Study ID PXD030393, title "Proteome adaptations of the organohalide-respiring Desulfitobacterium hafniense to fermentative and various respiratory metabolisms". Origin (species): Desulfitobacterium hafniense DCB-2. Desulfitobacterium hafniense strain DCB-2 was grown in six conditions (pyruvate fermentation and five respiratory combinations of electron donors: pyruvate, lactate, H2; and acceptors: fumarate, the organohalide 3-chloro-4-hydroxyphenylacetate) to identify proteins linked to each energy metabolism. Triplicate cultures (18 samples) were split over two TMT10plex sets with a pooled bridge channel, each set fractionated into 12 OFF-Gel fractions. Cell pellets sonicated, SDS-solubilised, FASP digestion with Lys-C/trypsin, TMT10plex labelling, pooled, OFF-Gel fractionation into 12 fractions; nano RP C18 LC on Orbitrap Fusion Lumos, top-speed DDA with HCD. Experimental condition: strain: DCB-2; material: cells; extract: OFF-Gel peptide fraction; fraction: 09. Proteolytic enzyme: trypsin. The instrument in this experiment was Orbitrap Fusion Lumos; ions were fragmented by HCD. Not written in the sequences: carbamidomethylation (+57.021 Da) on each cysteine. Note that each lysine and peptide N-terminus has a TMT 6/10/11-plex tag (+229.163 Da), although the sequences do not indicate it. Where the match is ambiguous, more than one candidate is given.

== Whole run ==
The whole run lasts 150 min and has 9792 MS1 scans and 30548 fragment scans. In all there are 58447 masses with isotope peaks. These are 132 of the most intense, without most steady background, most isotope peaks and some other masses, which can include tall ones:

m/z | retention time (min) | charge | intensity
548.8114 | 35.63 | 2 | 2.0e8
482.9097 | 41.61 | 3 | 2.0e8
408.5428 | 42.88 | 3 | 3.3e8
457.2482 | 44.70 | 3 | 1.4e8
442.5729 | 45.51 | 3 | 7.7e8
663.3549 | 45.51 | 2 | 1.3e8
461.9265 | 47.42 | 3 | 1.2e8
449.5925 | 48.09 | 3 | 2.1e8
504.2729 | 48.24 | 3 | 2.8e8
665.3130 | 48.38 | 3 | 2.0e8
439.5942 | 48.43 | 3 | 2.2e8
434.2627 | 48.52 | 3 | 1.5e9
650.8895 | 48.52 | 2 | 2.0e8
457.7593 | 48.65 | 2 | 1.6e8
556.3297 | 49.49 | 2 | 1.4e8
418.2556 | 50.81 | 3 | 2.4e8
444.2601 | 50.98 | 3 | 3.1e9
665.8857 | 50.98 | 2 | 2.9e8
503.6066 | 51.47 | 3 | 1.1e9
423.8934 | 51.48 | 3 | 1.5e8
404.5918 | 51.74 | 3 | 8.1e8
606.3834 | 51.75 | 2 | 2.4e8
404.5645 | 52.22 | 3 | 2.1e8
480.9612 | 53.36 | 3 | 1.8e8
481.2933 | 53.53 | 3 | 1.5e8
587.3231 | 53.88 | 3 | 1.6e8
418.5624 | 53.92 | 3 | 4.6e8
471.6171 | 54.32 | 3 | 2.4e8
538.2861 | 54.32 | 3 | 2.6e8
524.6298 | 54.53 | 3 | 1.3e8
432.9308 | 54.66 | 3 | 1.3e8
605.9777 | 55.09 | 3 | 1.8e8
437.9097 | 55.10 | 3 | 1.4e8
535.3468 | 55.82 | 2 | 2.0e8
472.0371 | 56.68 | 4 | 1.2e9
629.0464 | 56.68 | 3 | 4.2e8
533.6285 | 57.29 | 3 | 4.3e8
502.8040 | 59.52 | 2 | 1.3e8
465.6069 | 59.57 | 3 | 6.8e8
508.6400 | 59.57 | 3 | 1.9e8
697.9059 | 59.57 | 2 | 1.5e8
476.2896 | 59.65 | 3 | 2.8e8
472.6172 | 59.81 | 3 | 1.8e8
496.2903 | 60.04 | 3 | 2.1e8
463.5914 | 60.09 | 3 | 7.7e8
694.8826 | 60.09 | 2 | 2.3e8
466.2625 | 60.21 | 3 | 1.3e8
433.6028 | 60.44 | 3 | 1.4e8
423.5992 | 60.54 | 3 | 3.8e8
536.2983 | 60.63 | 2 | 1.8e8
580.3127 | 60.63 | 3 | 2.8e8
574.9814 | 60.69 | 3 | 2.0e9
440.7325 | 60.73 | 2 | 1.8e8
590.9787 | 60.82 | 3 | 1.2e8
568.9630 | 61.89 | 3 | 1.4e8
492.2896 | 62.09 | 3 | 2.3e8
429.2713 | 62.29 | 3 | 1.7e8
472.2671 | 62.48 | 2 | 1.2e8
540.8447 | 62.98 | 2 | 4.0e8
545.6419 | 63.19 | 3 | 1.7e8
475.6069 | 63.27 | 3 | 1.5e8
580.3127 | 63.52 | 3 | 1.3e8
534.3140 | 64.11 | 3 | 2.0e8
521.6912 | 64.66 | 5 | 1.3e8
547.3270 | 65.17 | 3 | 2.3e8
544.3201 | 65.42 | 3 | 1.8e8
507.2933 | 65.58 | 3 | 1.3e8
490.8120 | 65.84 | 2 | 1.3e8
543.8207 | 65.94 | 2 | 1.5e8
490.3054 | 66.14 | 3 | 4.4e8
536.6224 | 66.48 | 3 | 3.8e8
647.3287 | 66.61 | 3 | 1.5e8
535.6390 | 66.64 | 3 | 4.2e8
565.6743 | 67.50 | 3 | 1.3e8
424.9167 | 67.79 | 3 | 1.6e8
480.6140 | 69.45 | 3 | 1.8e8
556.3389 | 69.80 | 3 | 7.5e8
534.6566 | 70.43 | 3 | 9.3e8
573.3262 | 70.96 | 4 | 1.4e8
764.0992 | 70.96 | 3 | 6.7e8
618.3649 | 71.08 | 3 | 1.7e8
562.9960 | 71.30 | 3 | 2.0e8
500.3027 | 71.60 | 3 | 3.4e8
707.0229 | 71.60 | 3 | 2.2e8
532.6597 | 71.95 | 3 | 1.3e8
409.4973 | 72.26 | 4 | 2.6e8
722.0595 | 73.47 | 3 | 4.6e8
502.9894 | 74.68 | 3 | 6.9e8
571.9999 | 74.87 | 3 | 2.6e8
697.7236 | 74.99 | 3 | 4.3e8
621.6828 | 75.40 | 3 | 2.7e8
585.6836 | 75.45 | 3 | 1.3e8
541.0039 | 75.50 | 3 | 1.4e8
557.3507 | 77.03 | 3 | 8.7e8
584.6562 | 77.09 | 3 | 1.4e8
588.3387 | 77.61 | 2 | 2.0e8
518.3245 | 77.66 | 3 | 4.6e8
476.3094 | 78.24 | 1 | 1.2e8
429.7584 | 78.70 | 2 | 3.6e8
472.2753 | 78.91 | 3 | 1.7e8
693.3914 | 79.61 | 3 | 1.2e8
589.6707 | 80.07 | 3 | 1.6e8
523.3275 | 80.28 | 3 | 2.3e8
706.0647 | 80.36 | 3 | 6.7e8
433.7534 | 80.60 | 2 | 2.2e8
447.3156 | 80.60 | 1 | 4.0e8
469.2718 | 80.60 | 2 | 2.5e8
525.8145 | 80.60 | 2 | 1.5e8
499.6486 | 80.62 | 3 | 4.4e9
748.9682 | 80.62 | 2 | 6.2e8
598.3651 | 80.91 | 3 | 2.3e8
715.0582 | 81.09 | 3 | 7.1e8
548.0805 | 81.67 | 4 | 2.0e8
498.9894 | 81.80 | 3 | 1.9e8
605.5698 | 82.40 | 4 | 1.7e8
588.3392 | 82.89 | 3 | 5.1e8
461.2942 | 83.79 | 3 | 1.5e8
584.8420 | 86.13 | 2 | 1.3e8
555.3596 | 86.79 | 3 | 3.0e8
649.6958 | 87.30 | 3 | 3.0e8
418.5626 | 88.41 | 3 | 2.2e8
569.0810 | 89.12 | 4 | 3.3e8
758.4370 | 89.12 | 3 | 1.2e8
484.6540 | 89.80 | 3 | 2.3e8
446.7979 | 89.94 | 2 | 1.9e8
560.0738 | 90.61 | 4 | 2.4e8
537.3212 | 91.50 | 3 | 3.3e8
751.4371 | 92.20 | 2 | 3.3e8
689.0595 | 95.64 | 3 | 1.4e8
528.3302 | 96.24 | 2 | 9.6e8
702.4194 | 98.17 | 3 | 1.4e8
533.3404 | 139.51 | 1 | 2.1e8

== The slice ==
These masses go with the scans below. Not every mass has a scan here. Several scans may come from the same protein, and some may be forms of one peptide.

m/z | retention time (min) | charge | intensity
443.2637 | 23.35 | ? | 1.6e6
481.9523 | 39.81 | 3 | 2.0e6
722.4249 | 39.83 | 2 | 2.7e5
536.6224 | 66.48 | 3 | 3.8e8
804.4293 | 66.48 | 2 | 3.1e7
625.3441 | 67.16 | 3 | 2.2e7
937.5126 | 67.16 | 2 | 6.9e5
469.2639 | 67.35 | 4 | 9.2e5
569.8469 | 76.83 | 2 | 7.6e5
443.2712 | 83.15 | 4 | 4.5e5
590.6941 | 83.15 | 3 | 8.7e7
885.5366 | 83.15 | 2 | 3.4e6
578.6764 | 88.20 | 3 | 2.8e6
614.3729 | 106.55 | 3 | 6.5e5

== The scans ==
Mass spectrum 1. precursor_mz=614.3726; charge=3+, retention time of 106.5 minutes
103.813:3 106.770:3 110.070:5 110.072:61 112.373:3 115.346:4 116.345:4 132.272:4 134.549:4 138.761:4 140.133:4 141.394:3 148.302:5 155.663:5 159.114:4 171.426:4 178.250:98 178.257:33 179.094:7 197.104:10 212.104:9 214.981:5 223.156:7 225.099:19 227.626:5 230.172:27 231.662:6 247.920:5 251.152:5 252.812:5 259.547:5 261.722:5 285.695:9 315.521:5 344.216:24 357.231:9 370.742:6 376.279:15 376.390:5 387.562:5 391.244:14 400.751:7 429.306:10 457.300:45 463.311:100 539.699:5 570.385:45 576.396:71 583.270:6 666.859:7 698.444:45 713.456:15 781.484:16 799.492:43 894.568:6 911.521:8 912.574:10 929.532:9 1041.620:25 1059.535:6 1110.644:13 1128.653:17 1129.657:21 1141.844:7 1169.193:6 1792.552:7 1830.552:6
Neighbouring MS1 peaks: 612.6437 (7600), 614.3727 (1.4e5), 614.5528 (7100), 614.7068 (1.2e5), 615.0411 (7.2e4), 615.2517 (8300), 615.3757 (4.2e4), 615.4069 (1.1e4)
Proposed peptide: NILQTLESHLSK
Conf.: 99%
Ions assigned: 463.31: y2 | 576.40: y3 | 110.07: imm(H) | 457.30: b2 | 698.44: b4 | 570.39: b3 | 799.49: b5 | 230.17: intact tag | 1041.62: b7 | 344.22: b1 | 1129.66: b8 isotope | 225.10: int SH | 1128.65: b8 | 781.48: b5-18 | 376.28: y1 | 713.46: y4 | 1110.64: b8-18 | 197.10: int SH-28 | 429.31: a2 | 912.57: b6 | 357.23: y4^2+ | 929.53: y6 | 911.52: y6-18 | 223.16: y2-18^2+ | 400.75: y5^2+ | 894.57: b6-18 | 251.15: int HL

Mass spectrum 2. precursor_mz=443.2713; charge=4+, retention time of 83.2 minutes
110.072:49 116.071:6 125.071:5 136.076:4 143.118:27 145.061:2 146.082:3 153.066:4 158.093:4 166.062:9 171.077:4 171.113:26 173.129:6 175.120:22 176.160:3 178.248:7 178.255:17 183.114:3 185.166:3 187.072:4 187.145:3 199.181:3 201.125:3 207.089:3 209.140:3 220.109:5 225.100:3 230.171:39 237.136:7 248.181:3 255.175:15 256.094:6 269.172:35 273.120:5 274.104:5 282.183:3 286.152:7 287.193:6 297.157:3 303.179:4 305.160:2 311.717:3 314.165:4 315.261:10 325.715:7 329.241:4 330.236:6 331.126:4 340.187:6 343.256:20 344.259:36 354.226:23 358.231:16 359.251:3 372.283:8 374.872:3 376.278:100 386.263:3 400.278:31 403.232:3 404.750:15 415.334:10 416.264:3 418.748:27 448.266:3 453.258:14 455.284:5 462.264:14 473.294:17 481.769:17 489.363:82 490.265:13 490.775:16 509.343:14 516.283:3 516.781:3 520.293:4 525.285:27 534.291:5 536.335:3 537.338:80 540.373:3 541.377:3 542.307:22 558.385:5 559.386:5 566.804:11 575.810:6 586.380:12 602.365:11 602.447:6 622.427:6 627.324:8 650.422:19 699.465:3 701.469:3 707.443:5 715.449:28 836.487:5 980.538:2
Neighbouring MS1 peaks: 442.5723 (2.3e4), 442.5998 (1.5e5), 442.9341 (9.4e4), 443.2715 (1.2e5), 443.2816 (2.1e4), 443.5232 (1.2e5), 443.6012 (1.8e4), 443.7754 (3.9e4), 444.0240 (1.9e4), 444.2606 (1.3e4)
Proposed peptide: GLHIGESGSTLLK
Conf.: 99%
Ions assigned: 376.28: y1 | 489.36: y2 | 537.34: b3 | 110.07: imm(H) | 230.17: intact tag | 269.17: b3^2+ | 400.28: b2 | 143.12: int IG-28 | 525.29: b9-18^2+ | 418.75: b6^2+ | 171.11: int IG | 354.23: b5^2+ | 650.42: b4 | 481.77: b8-18^2+ | 490.78: b8^2+ | 509.34: a3 | 453.26: b7-18^2+ | 462.26: b7^2+ | 372.28: a2 | 325.72: b4^2+ | 602.45: y3 | 622.43: a4 | 287.19: b1 | 256.09: int GES-18 | 575.81: b10-18^2+ | 836.49: b6 | 274.10: int GES | 707.44: b5 | 534.29: b9^2+ | 187.07: int GE | 331.13: int GESG | 359.25: y1-17 | 145.06: int SG | 980.54: b8

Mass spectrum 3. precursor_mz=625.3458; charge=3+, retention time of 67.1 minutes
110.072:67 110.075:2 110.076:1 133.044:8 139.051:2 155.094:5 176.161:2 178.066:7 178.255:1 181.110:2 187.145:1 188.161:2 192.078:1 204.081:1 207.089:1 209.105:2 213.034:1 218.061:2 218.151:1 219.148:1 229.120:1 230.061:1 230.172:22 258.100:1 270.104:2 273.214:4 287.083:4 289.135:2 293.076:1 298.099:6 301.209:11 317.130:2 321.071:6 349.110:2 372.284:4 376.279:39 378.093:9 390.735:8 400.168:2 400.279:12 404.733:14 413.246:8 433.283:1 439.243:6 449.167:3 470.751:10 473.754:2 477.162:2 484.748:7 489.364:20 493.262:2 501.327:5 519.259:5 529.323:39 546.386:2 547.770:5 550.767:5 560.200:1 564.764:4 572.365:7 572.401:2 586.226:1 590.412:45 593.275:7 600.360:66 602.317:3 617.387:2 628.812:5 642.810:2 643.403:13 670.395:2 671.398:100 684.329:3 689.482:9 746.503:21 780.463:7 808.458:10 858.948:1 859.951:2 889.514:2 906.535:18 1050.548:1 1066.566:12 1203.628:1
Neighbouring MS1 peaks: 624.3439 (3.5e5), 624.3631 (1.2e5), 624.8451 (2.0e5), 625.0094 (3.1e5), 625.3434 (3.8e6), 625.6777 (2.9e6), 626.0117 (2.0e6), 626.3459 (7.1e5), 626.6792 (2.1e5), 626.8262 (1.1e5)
Proposed peptide: AVEAAHCCGVTIK
Conf.: 99%
Ions assigned: 671.40: b5 | 110.07: imm(H) | 600.36: b4 | 590.41: y3 | 376.28: y1 | 529.32: b3 | 230.17: intact tag | 746.50: y5 | 489.36: y2 | 906.54: y6 | 404.73: b6^2+ | 643.40: a5 | 400.28: b2 | 1066.57: y7 | 301.21: b1 | 808.46: b6 | 378.09: int CCG | 689.48: y4 | 133.04: imm(C(cam)) | 484.75: b7^2+ | 780.46: a6 | 593.28: b9^2+ | 572.37: a4 | 298.10: int HC | 321.07: int CC | 501.33: a3 | 564.76: b8^2+ | 273.21: a1 | 372.28: a2 | 684.33: b11-18^2+ | 602.32: y8^2+ | 209.11: int AH | 317.13: int CGV | 218.06: int CG | 181.11: int AH-28 | 270.10: int HC-28 | 642.81: b10^2+ | 572.40: y3-18 | 889.51: y6-17 | 477.16: int CCGV | 293.08: int CC-28 | 1203.63: y8 | 229.12: int VE

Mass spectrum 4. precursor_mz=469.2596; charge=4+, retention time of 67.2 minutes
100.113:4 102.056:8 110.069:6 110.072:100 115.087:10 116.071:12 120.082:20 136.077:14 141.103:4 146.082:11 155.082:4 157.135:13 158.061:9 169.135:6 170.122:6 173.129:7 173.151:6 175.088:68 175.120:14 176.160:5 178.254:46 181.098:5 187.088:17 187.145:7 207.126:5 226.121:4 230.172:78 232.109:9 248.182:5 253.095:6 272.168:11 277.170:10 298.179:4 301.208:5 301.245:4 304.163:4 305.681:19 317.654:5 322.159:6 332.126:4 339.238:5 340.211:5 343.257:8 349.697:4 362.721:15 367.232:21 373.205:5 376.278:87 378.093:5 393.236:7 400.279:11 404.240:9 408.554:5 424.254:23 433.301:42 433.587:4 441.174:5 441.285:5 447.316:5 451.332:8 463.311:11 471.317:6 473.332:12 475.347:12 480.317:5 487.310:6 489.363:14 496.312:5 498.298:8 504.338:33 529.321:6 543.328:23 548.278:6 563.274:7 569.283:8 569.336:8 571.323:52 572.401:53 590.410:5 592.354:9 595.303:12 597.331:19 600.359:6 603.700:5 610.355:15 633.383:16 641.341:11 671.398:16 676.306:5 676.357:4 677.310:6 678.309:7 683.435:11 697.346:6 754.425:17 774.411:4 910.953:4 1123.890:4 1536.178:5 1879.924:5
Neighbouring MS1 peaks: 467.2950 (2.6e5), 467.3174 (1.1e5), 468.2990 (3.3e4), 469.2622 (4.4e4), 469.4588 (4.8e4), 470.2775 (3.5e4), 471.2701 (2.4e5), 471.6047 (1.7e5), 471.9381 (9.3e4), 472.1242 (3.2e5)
The same neutral mass as scan 3, in a different charge state and at about the same time. Recurring here: scan 3's b1, b2, b3, b4, b5, y1, y2 and y3.
Proposed peptide: AVEAAHCCGVTIK
Conf.: 99%
Ions assigned: 110.07: imm(H) | 376.28: y1 | 230.17: intact tag | 572.40: y3-18 | 671.40: b5 | 489.36: y2 | 400.28: b2 | 102.06: imm(E) | 600.36: b4 | 529.32: b3 | 378.09: int CCG | 301.21: b1 | 590.41: y3

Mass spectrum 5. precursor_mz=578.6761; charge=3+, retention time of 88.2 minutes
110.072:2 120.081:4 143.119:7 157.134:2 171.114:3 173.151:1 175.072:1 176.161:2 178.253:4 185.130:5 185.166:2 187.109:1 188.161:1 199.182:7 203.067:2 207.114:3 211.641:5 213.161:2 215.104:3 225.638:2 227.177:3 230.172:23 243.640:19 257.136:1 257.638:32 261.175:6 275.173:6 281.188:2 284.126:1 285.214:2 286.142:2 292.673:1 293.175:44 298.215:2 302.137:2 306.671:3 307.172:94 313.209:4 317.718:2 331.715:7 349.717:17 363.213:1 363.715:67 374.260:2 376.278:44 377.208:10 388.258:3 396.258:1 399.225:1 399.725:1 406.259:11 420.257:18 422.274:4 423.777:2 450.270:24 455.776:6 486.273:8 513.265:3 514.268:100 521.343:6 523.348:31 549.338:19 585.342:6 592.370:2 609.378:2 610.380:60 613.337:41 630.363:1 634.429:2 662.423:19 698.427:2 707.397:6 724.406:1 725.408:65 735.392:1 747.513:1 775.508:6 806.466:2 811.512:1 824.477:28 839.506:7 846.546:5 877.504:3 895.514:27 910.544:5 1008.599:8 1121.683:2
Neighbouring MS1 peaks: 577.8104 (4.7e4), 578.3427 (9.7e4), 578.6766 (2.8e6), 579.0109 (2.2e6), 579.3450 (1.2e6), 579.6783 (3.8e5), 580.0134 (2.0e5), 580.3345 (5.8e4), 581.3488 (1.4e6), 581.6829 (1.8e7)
Proposed peptide: M(ox)HVLIAVDSFK
Conf.: 99%
Ions assigned: 514.27: b2 | 307.17: b3^2+ | 363.72: b4^2+ | 725.41: y4 | 610.38: y3 | 376.28: y1 | 613.34: b3 | 257.64: b2^2+ | 523.35: y2 | 824.48: y5 | 895.51: y6 | 450.27: b2-64 | 230.17: intact tag | 549.34: b3-64 | 662.42: b4-64 | 420.26: b5^2+ | 377.21: b1 | 1008.60: y7 | 486.27: a2 | 143.12: int AV-28 | 839.51: b5 | 199.18: int LI-28 | 455.78: b6^2+ | 775.51: b5-64 | 585.34: a3 | 707.40: y4-18 | 185.13: int IA | 910.54: b6 | 846.55: b6-64 | 120.08: imm(F) | 227.18: int LI | 171.11: int AV | 215.10: int VD | 877.50: y6-18 | 806.47: y5-18 | 110.07: imm(H) | 157.13: int IA-28 | 1121.68: y8 | 286.14: int AVD | 203.07: int DS | 298.22: int LIA | 185.17: int VL-28 | 592.37: y3-18 | 213.16: int VL | 302.14: int VDS | 175.07: int DS-28 | 187.11: int VD-28 | 284.13: int VDS-18 | 399.23: int IAVD | 811.51: a5

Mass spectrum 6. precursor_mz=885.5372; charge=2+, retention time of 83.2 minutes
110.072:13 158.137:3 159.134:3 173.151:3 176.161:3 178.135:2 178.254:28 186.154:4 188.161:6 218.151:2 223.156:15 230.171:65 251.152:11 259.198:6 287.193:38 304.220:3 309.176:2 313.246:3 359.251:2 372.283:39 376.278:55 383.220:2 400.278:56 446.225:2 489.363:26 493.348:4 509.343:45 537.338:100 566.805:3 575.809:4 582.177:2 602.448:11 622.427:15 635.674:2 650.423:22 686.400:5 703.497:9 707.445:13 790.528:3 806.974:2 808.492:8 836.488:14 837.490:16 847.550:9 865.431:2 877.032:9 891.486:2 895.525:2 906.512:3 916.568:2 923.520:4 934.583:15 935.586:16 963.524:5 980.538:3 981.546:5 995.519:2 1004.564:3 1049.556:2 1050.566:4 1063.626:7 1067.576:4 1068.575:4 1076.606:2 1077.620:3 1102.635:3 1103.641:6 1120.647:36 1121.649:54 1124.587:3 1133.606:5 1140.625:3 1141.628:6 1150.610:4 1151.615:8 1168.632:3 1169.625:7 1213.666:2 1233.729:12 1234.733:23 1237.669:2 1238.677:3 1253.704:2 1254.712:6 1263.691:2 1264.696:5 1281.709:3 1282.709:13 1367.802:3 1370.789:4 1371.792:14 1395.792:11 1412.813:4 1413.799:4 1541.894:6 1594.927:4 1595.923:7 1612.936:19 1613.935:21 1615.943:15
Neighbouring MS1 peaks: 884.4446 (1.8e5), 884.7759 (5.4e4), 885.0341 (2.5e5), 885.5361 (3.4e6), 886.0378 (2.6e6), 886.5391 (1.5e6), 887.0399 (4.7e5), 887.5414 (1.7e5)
Same neutral mass as scan 2, in a different charge state and at about the same time. The peaks in common include that scan's b3, b4, b5, b6, b8, y1, y2 and y3.
Proposed peptide: GLHIGESGSTLLK
Conf.: 99%
Ions assigned: 537.34: b3 | 230.17: intact tag | 400.28: b2 | 376.28: y1 | 509.34: a3 | 372.28: a2 | 287.19: b1 | 1120.65: y9 | 489.36: y2 | 650.42: b4 | 935.59: y7 isotope | 622.43: a4 | 934.58: y7 | 223.16: int LH-28 | 836.49: b6 | 707.45: b5 | 110.07: imm(H) | 1233.73: y10 | 602.45: y3 | 251.15: int LH | 847.55: y6 | 703.50: y4 | 808.49: a6 | 1063.63: y8 | 259.20: a1 | 1068.58: b9 isotope | 923.52: b7 | 575.81: b10-18^2+ | 1370.79: y11 | 1150.61: b10-18 | 1067.58: b9 | 790.53: y5 | 980.54: b8 | 1102.64: y9-18 | 1281.71: b11 | 1168.63: b10 | 1140.63: a10 | 895.53: a7 | 359.25: y1-17 | 1263.69: b11-18 | 916.57: y7-18 | 1253.70: a11 | 1049.56: b9-18

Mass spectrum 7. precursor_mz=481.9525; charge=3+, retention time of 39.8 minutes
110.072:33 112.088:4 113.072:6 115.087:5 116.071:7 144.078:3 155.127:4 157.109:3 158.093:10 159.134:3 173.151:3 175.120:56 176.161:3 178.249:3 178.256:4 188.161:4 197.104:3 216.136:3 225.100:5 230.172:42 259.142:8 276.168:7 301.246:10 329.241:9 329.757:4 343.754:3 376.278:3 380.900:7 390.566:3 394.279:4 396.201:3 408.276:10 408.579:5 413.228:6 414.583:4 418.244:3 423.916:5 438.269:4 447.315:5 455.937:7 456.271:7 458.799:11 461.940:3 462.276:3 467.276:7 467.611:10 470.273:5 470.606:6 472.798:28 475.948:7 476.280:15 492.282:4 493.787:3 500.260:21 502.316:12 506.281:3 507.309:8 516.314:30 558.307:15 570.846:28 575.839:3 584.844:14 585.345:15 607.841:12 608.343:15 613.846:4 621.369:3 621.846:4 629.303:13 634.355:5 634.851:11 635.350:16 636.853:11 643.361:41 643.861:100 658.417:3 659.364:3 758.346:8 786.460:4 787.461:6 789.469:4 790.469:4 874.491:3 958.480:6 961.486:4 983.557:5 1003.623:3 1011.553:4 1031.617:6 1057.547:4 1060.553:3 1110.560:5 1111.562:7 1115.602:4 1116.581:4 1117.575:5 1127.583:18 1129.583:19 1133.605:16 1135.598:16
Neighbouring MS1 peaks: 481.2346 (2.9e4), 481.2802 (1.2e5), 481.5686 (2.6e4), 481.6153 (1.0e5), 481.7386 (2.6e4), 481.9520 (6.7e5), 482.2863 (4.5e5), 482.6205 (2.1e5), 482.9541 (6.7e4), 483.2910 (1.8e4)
Proposed peptide: VKEESHTR
Conf.: 99%
Ions assigned: 175.12: y1 | 230.17: intact tag | 110.07: imm(H) | 516.31: b5^2+ | 472.80: b4^2+ | 500.26: y4 | 476.28: p-17^3+ | 558.31: y7^2+ | 585.35: b6^2+ isotope | 584.84: b6^2+ | 629.30: y5 | 158.09: y1-17 | 408.28: b3^2+ | 301.25: a1 | 329.24: b1 | 507.31: b5-18^2+ | 758.35: y6 | 259.14: y2-17 | 276.17: y2 | 475.95: p-18^3+ | 1031.62: b5 | 413.23: y3 | 112.09: imm(R-17) | 1115.60: y7 | 343.75: b2^2+ | 575.84: b6-18^2+ | 1003.62: a5 | 396.20: y3-17 | 157.11: y1-18

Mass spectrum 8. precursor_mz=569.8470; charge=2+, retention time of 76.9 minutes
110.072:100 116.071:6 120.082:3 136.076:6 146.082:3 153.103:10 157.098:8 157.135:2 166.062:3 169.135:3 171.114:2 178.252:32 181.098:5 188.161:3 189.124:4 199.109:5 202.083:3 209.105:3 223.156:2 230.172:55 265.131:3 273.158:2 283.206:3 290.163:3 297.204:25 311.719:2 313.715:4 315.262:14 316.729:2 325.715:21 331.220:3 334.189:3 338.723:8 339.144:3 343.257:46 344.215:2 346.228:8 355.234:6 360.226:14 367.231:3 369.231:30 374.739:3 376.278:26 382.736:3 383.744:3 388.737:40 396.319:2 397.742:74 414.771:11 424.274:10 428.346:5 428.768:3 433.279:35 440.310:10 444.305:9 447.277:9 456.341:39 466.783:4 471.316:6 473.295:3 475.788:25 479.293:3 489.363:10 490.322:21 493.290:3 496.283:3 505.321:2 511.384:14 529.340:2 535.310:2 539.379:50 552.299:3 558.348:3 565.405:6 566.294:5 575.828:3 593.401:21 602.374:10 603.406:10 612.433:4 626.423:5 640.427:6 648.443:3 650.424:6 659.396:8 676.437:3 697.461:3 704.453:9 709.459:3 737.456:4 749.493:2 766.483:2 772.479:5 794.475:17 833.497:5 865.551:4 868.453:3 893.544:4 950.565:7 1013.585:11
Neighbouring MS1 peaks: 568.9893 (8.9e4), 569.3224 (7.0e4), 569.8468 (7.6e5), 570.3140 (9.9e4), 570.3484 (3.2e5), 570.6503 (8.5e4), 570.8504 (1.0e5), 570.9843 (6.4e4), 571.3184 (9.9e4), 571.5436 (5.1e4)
Proposed peptide: LLHGSGVGVA
Conf.: 99%
Ions assigned: 110.07: imm(H) | 397.74: b6^2+ | 230.17: intact tag | 343.26: b1 | 388.74: b6-18^2+ | 456.34: b2 | 369.23: b5^2+ | 475.79: b8^2+ | 593.40: b3 | 794.48: b6 | 360.23: b5-18^2+ | 315.26: a1 | 447.28: b7^2+ | 157.10: int GV | 950.57: b8 | 650.42: b4 | 565.41: a3 | 428.35: a2 | 189.12: y2 | 865.55: a7 | 737.46: b5 | 466.78: b8-18^2+ | 893.54: b7 | 339.14: int HGSG | 709.46: a5 | 202.08: int GSG | 766.48: a6 | 171.11: y2-18

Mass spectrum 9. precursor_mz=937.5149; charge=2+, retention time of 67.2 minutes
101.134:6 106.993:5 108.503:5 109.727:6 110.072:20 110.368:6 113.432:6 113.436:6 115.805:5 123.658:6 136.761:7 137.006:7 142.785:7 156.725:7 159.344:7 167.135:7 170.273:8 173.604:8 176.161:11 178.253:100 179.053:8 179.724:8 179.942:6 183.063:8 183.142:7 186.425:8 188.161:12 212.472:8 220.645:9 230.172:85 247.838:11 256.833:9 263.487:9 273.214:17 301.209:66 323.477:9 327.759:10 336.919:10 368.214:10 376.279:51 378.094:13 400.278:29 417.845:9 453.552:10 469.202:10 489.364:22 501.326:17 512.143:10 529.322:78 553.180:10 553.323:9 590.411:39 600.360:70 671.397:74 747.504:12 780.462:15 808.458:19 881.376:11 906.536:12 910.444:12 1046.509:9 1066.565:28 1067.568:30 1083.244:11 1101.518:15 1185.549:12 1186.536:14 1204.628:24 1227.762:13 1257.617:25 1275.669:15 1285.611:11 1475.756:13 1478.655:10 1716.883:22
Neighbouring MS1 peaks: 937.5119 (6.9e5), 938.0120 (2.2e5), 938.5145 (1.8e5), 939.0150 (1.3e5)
The same neutral mass as scan 3, in a different charge state and at about the same time. The peaks in common include that scan's b4, b5, b6, y1, y2, y3, y6 and y7.
Proposed peptide: AVEAAHCCGVTIK
Conf.: 99%
Ions assigned: 230.17: intact tag | 529.32: b3 | 671.40: b5 | 600.36: b4 | 301.21: b1 | 376.28: y1 | 590.41: y3 | 1067.57: y7 isotope | 400.28: b2 | 1066.57: y7 | 489.36: y2 | 110.07: imm(H) | 808.46: b6 | 501.33: a3 | 273.21: a1 | 780.46: a6 | 378.09: int CCG | 1185.55: b9 | 906.54: y6

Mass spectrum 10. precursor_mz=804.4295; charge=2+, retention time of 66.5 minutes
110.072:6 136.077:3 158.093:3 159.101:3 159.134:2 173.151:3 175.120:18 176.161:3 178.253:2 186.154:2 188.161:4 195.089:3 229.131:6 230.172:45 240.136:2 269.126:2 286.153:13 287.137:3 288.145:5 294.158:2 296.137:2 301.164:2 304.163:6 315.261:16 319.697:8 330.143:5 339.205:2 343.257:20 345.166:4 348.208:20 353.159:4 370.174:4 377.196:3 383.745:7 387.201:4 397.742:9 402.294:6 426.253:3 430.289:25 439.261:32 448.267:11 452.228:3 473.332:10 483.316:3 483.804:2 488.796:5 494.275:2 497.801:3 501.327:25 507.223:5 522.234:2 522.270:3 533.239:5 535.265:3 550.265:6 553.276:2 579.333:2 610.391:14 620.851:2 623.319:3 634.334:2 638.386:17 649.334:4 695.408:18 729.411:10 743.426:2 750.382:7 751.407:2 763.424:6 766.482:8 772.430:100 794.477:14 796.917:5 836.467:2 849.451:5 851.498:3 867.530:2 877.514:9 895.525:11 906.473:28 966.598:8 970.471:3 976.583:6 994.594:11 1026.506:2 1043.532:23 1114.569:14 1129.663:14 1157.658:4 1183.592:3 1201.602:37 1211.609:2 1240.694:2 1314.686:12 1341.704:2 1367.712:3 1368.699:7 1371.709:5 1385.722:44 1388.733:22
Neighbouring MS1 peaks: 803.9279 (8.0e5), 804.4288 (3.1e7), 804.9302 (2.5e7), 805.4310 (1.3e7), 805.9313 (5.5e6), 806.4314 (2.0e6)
Proposed peptide: LSAHGVTVYM(ox)ER
Conf.: 99%
Ions assigned: 772.43: p-64^2+ | 230.17: intact tag | 1201.60: y11-64 | 439.26: b7-18^2+ | 906.47: y8-64 | 430.29: b2 | 501.33: b3 | 1043.53: y9-64 | 343.26: b1 | 695.41: b5 | 175.12: y1 | 638.39: b4 | 315.26: a1 | 1129.66: a9 | 1114.57: y10-64 | 610.39: a4 | 794.48: b6 | 286.15: y2-18 | 448.27: b7^2+ | 895.53: b7 | 994.59: b8 | 473.33: a3 | 877.51: b7-18 | 397.74: b6^2+ | 766.48: a6 | 966.60: a8 | 750.38: y6-64 | 110.07: imm(H) | 304.16: y2 | 976.58: b8-18 | 550.27: y4-64 | 402.29: a2 | 488.80: b8-18^2+ | 849.45: y7-64 | 1157.66: b9 | 353.16: int SAHG | 649.33: y5-64 | 387.20: y3-64 | 158.09: y1-17 | 497.80: b8^2+ | 287.14: y2-17 | 136.08: imm(Y) | 970.47: y8 | 483.32: b3-18 | 1240.69: b10-64 | 294.16: int HGV | 867.53: a7 | 296.14: int SAH | 579.33: b9^2+

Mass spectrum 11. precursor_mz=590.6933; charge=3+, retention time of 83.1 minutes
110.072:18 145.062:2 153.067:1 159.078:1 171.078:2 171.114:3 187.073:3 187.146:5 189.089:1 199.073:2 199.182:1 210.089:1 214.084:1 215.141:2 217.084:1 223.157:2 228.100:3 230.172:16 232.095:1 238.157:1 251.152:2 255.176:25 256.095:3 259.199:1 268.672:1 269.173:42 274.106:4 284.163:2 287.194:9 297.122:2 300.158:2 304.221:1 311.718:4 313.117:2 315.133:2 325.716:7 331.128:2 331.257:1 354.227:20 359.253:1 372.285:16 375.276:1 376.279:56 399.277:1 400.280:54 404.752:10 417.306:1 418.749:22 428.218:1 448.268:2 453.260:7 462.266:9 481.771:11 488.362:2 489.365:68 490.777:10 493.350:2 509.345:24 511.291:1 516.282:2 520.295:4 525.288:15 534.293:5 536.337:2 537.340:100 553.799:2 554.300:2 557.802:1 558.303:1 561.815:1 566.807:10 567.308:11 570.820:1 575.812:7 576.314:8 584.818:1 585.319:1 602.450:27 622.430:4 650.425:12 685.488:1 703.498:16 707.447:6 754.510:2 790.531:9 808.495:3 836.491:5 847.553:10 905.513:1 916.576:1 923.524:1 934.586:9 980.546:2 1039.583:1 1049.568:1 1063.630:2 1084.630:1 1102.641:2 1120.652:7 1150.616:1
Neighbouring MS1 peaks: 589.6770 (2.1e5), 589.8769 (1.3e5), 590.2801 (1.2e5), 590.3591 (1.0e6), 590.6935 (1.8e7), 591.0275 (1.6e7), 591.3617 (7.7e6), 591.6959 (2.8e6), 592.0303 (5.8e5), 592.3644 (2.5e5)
Same neutral mass as scan 6, at another charge and at about the same time. Recurring here: that scan's y2, y3, y4, y5, y6, y7, y8 and y9.
Proposed peptide: GLHIGESGSTLLK
Conf.: 99%
Ions assigned: 537.34: b3 | 489.37: y2 | 376.28: y1 | 400.28: b2 | 269.17: b3^2+ | 602.45: y3 | 509.35: a3 | 418.75: b6^2+ | 354.23: b5^2+ | 110.07: imm(H) | 230.17: intact tag | 703.50: y4 | 372.29: a2 | 525.29: b9-18^2+ | 650.43: b4 | 481.77: b8-18^2+ | 847.55: y6 | 490.78: b8^2+ | 934.59: y7 | 287.19: b1 | 462.27: b7^2+ | 790.53: y5 | 576.31: b10-18^2+ isotope | 325.72: b4^2+ | 1120.65: y9 | 453.26: b7-18^2+ | 575.81: b10-18^2+ | 707.45: b5 | 187.15: int TL-28 | 836.49: b6 | 534.29: b9^2+ | 622.43: a4 | 274.11: int GES | 256.10: int GES-18 | 187.07: int GE | 808.50: a6 | 171.11: int IG | 980.55: b8 | 331.13: int GESG | 171.08: int ST-18 | 145.06: int SG | 300.16: int IGE | 1063.63: y8 | 215.14: int TL | 1102.64: y9-18 | 223.16: int LH-28 | 199.07: int ES-18 | 251.15: int LH | 585.32: b10^2+ isotope | 214.08: int SGS-18 | 584.82: b10^2+ | 916.58: y7-18 | 217.08: int ES | 685.49: y4-18 | 359.25: y1-17 | 232.10: int SGS | 905.51: b7-18 | 1150.62: b10-18 | 1049.57: b9-18 | 259.20: a1 | 189.09: int ST | 923.52: b7 | 159.08: int GE-28

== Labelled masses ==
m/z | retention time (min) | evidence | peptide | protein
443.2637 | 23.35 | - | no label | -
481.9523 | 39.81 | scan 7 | VKEESHTR | AAA ATPase (B8FRU1)
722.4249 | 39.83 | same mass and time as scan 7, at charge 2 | VKEESHTR | AAA ATPase (B8FRU1)
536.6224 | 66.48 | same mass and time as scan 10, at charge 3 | LSAHGVTVYM(ox)ER | LUD domain-containing protein (B8G046)
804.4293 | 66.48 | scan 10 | LSAHGVTVYM(ox)ER | LUD domain-containing protein (B8G046)
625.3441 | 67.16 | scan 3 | AVEAAHCCGVTIK | deoC
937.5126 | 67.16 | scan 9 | AVEAAHCCGVTIK | deoC
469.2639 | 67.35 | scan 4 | AVEAAHCCGVTIK | deoC
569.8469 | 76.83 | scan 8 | LLHGSGVGVA | deoC
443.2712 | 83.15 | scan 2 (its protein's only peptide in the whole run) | GLHIGESGSTLLK | Fatty acid biosynthesis transcriptional regulator (B8FRS8) (rests on one peptide)
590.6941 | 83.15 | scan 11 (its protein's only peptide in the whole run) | GLHIGESGSTLLK | Fatty acid biosynthesis transcriptional regulator (B8FRS8) (rests on one peptide)
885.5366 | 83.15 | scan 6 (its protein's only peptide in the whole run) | GLHIGESGSTLLK | Fatty acid biosynthesis transcriptional regulator (B8FRS8) (rests on one peptide)
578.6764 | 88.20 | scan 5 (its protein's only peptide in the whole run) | M(ox)HVLIAVDSFK | Glycerate kinase (B8G2F9) (rests on one peptide)
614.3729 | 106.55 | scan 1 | NILQTLESHLSK | AAA ATPase (B8FRU1)

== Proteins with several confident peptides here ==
- Scans 1 and 7: 2 peptides of AAA ATPase (Dhaf_2042, B8FRU1). These scans cover residues 307-314 and 321-332 of its 396 residues.
- Scans 3, 4, 8 and 9: 2 peptides of Deoxyribose-phosphate aldolase (deoC, B8FUK9). These scans cover residues 52-61 and 115-127 of its 218 residues.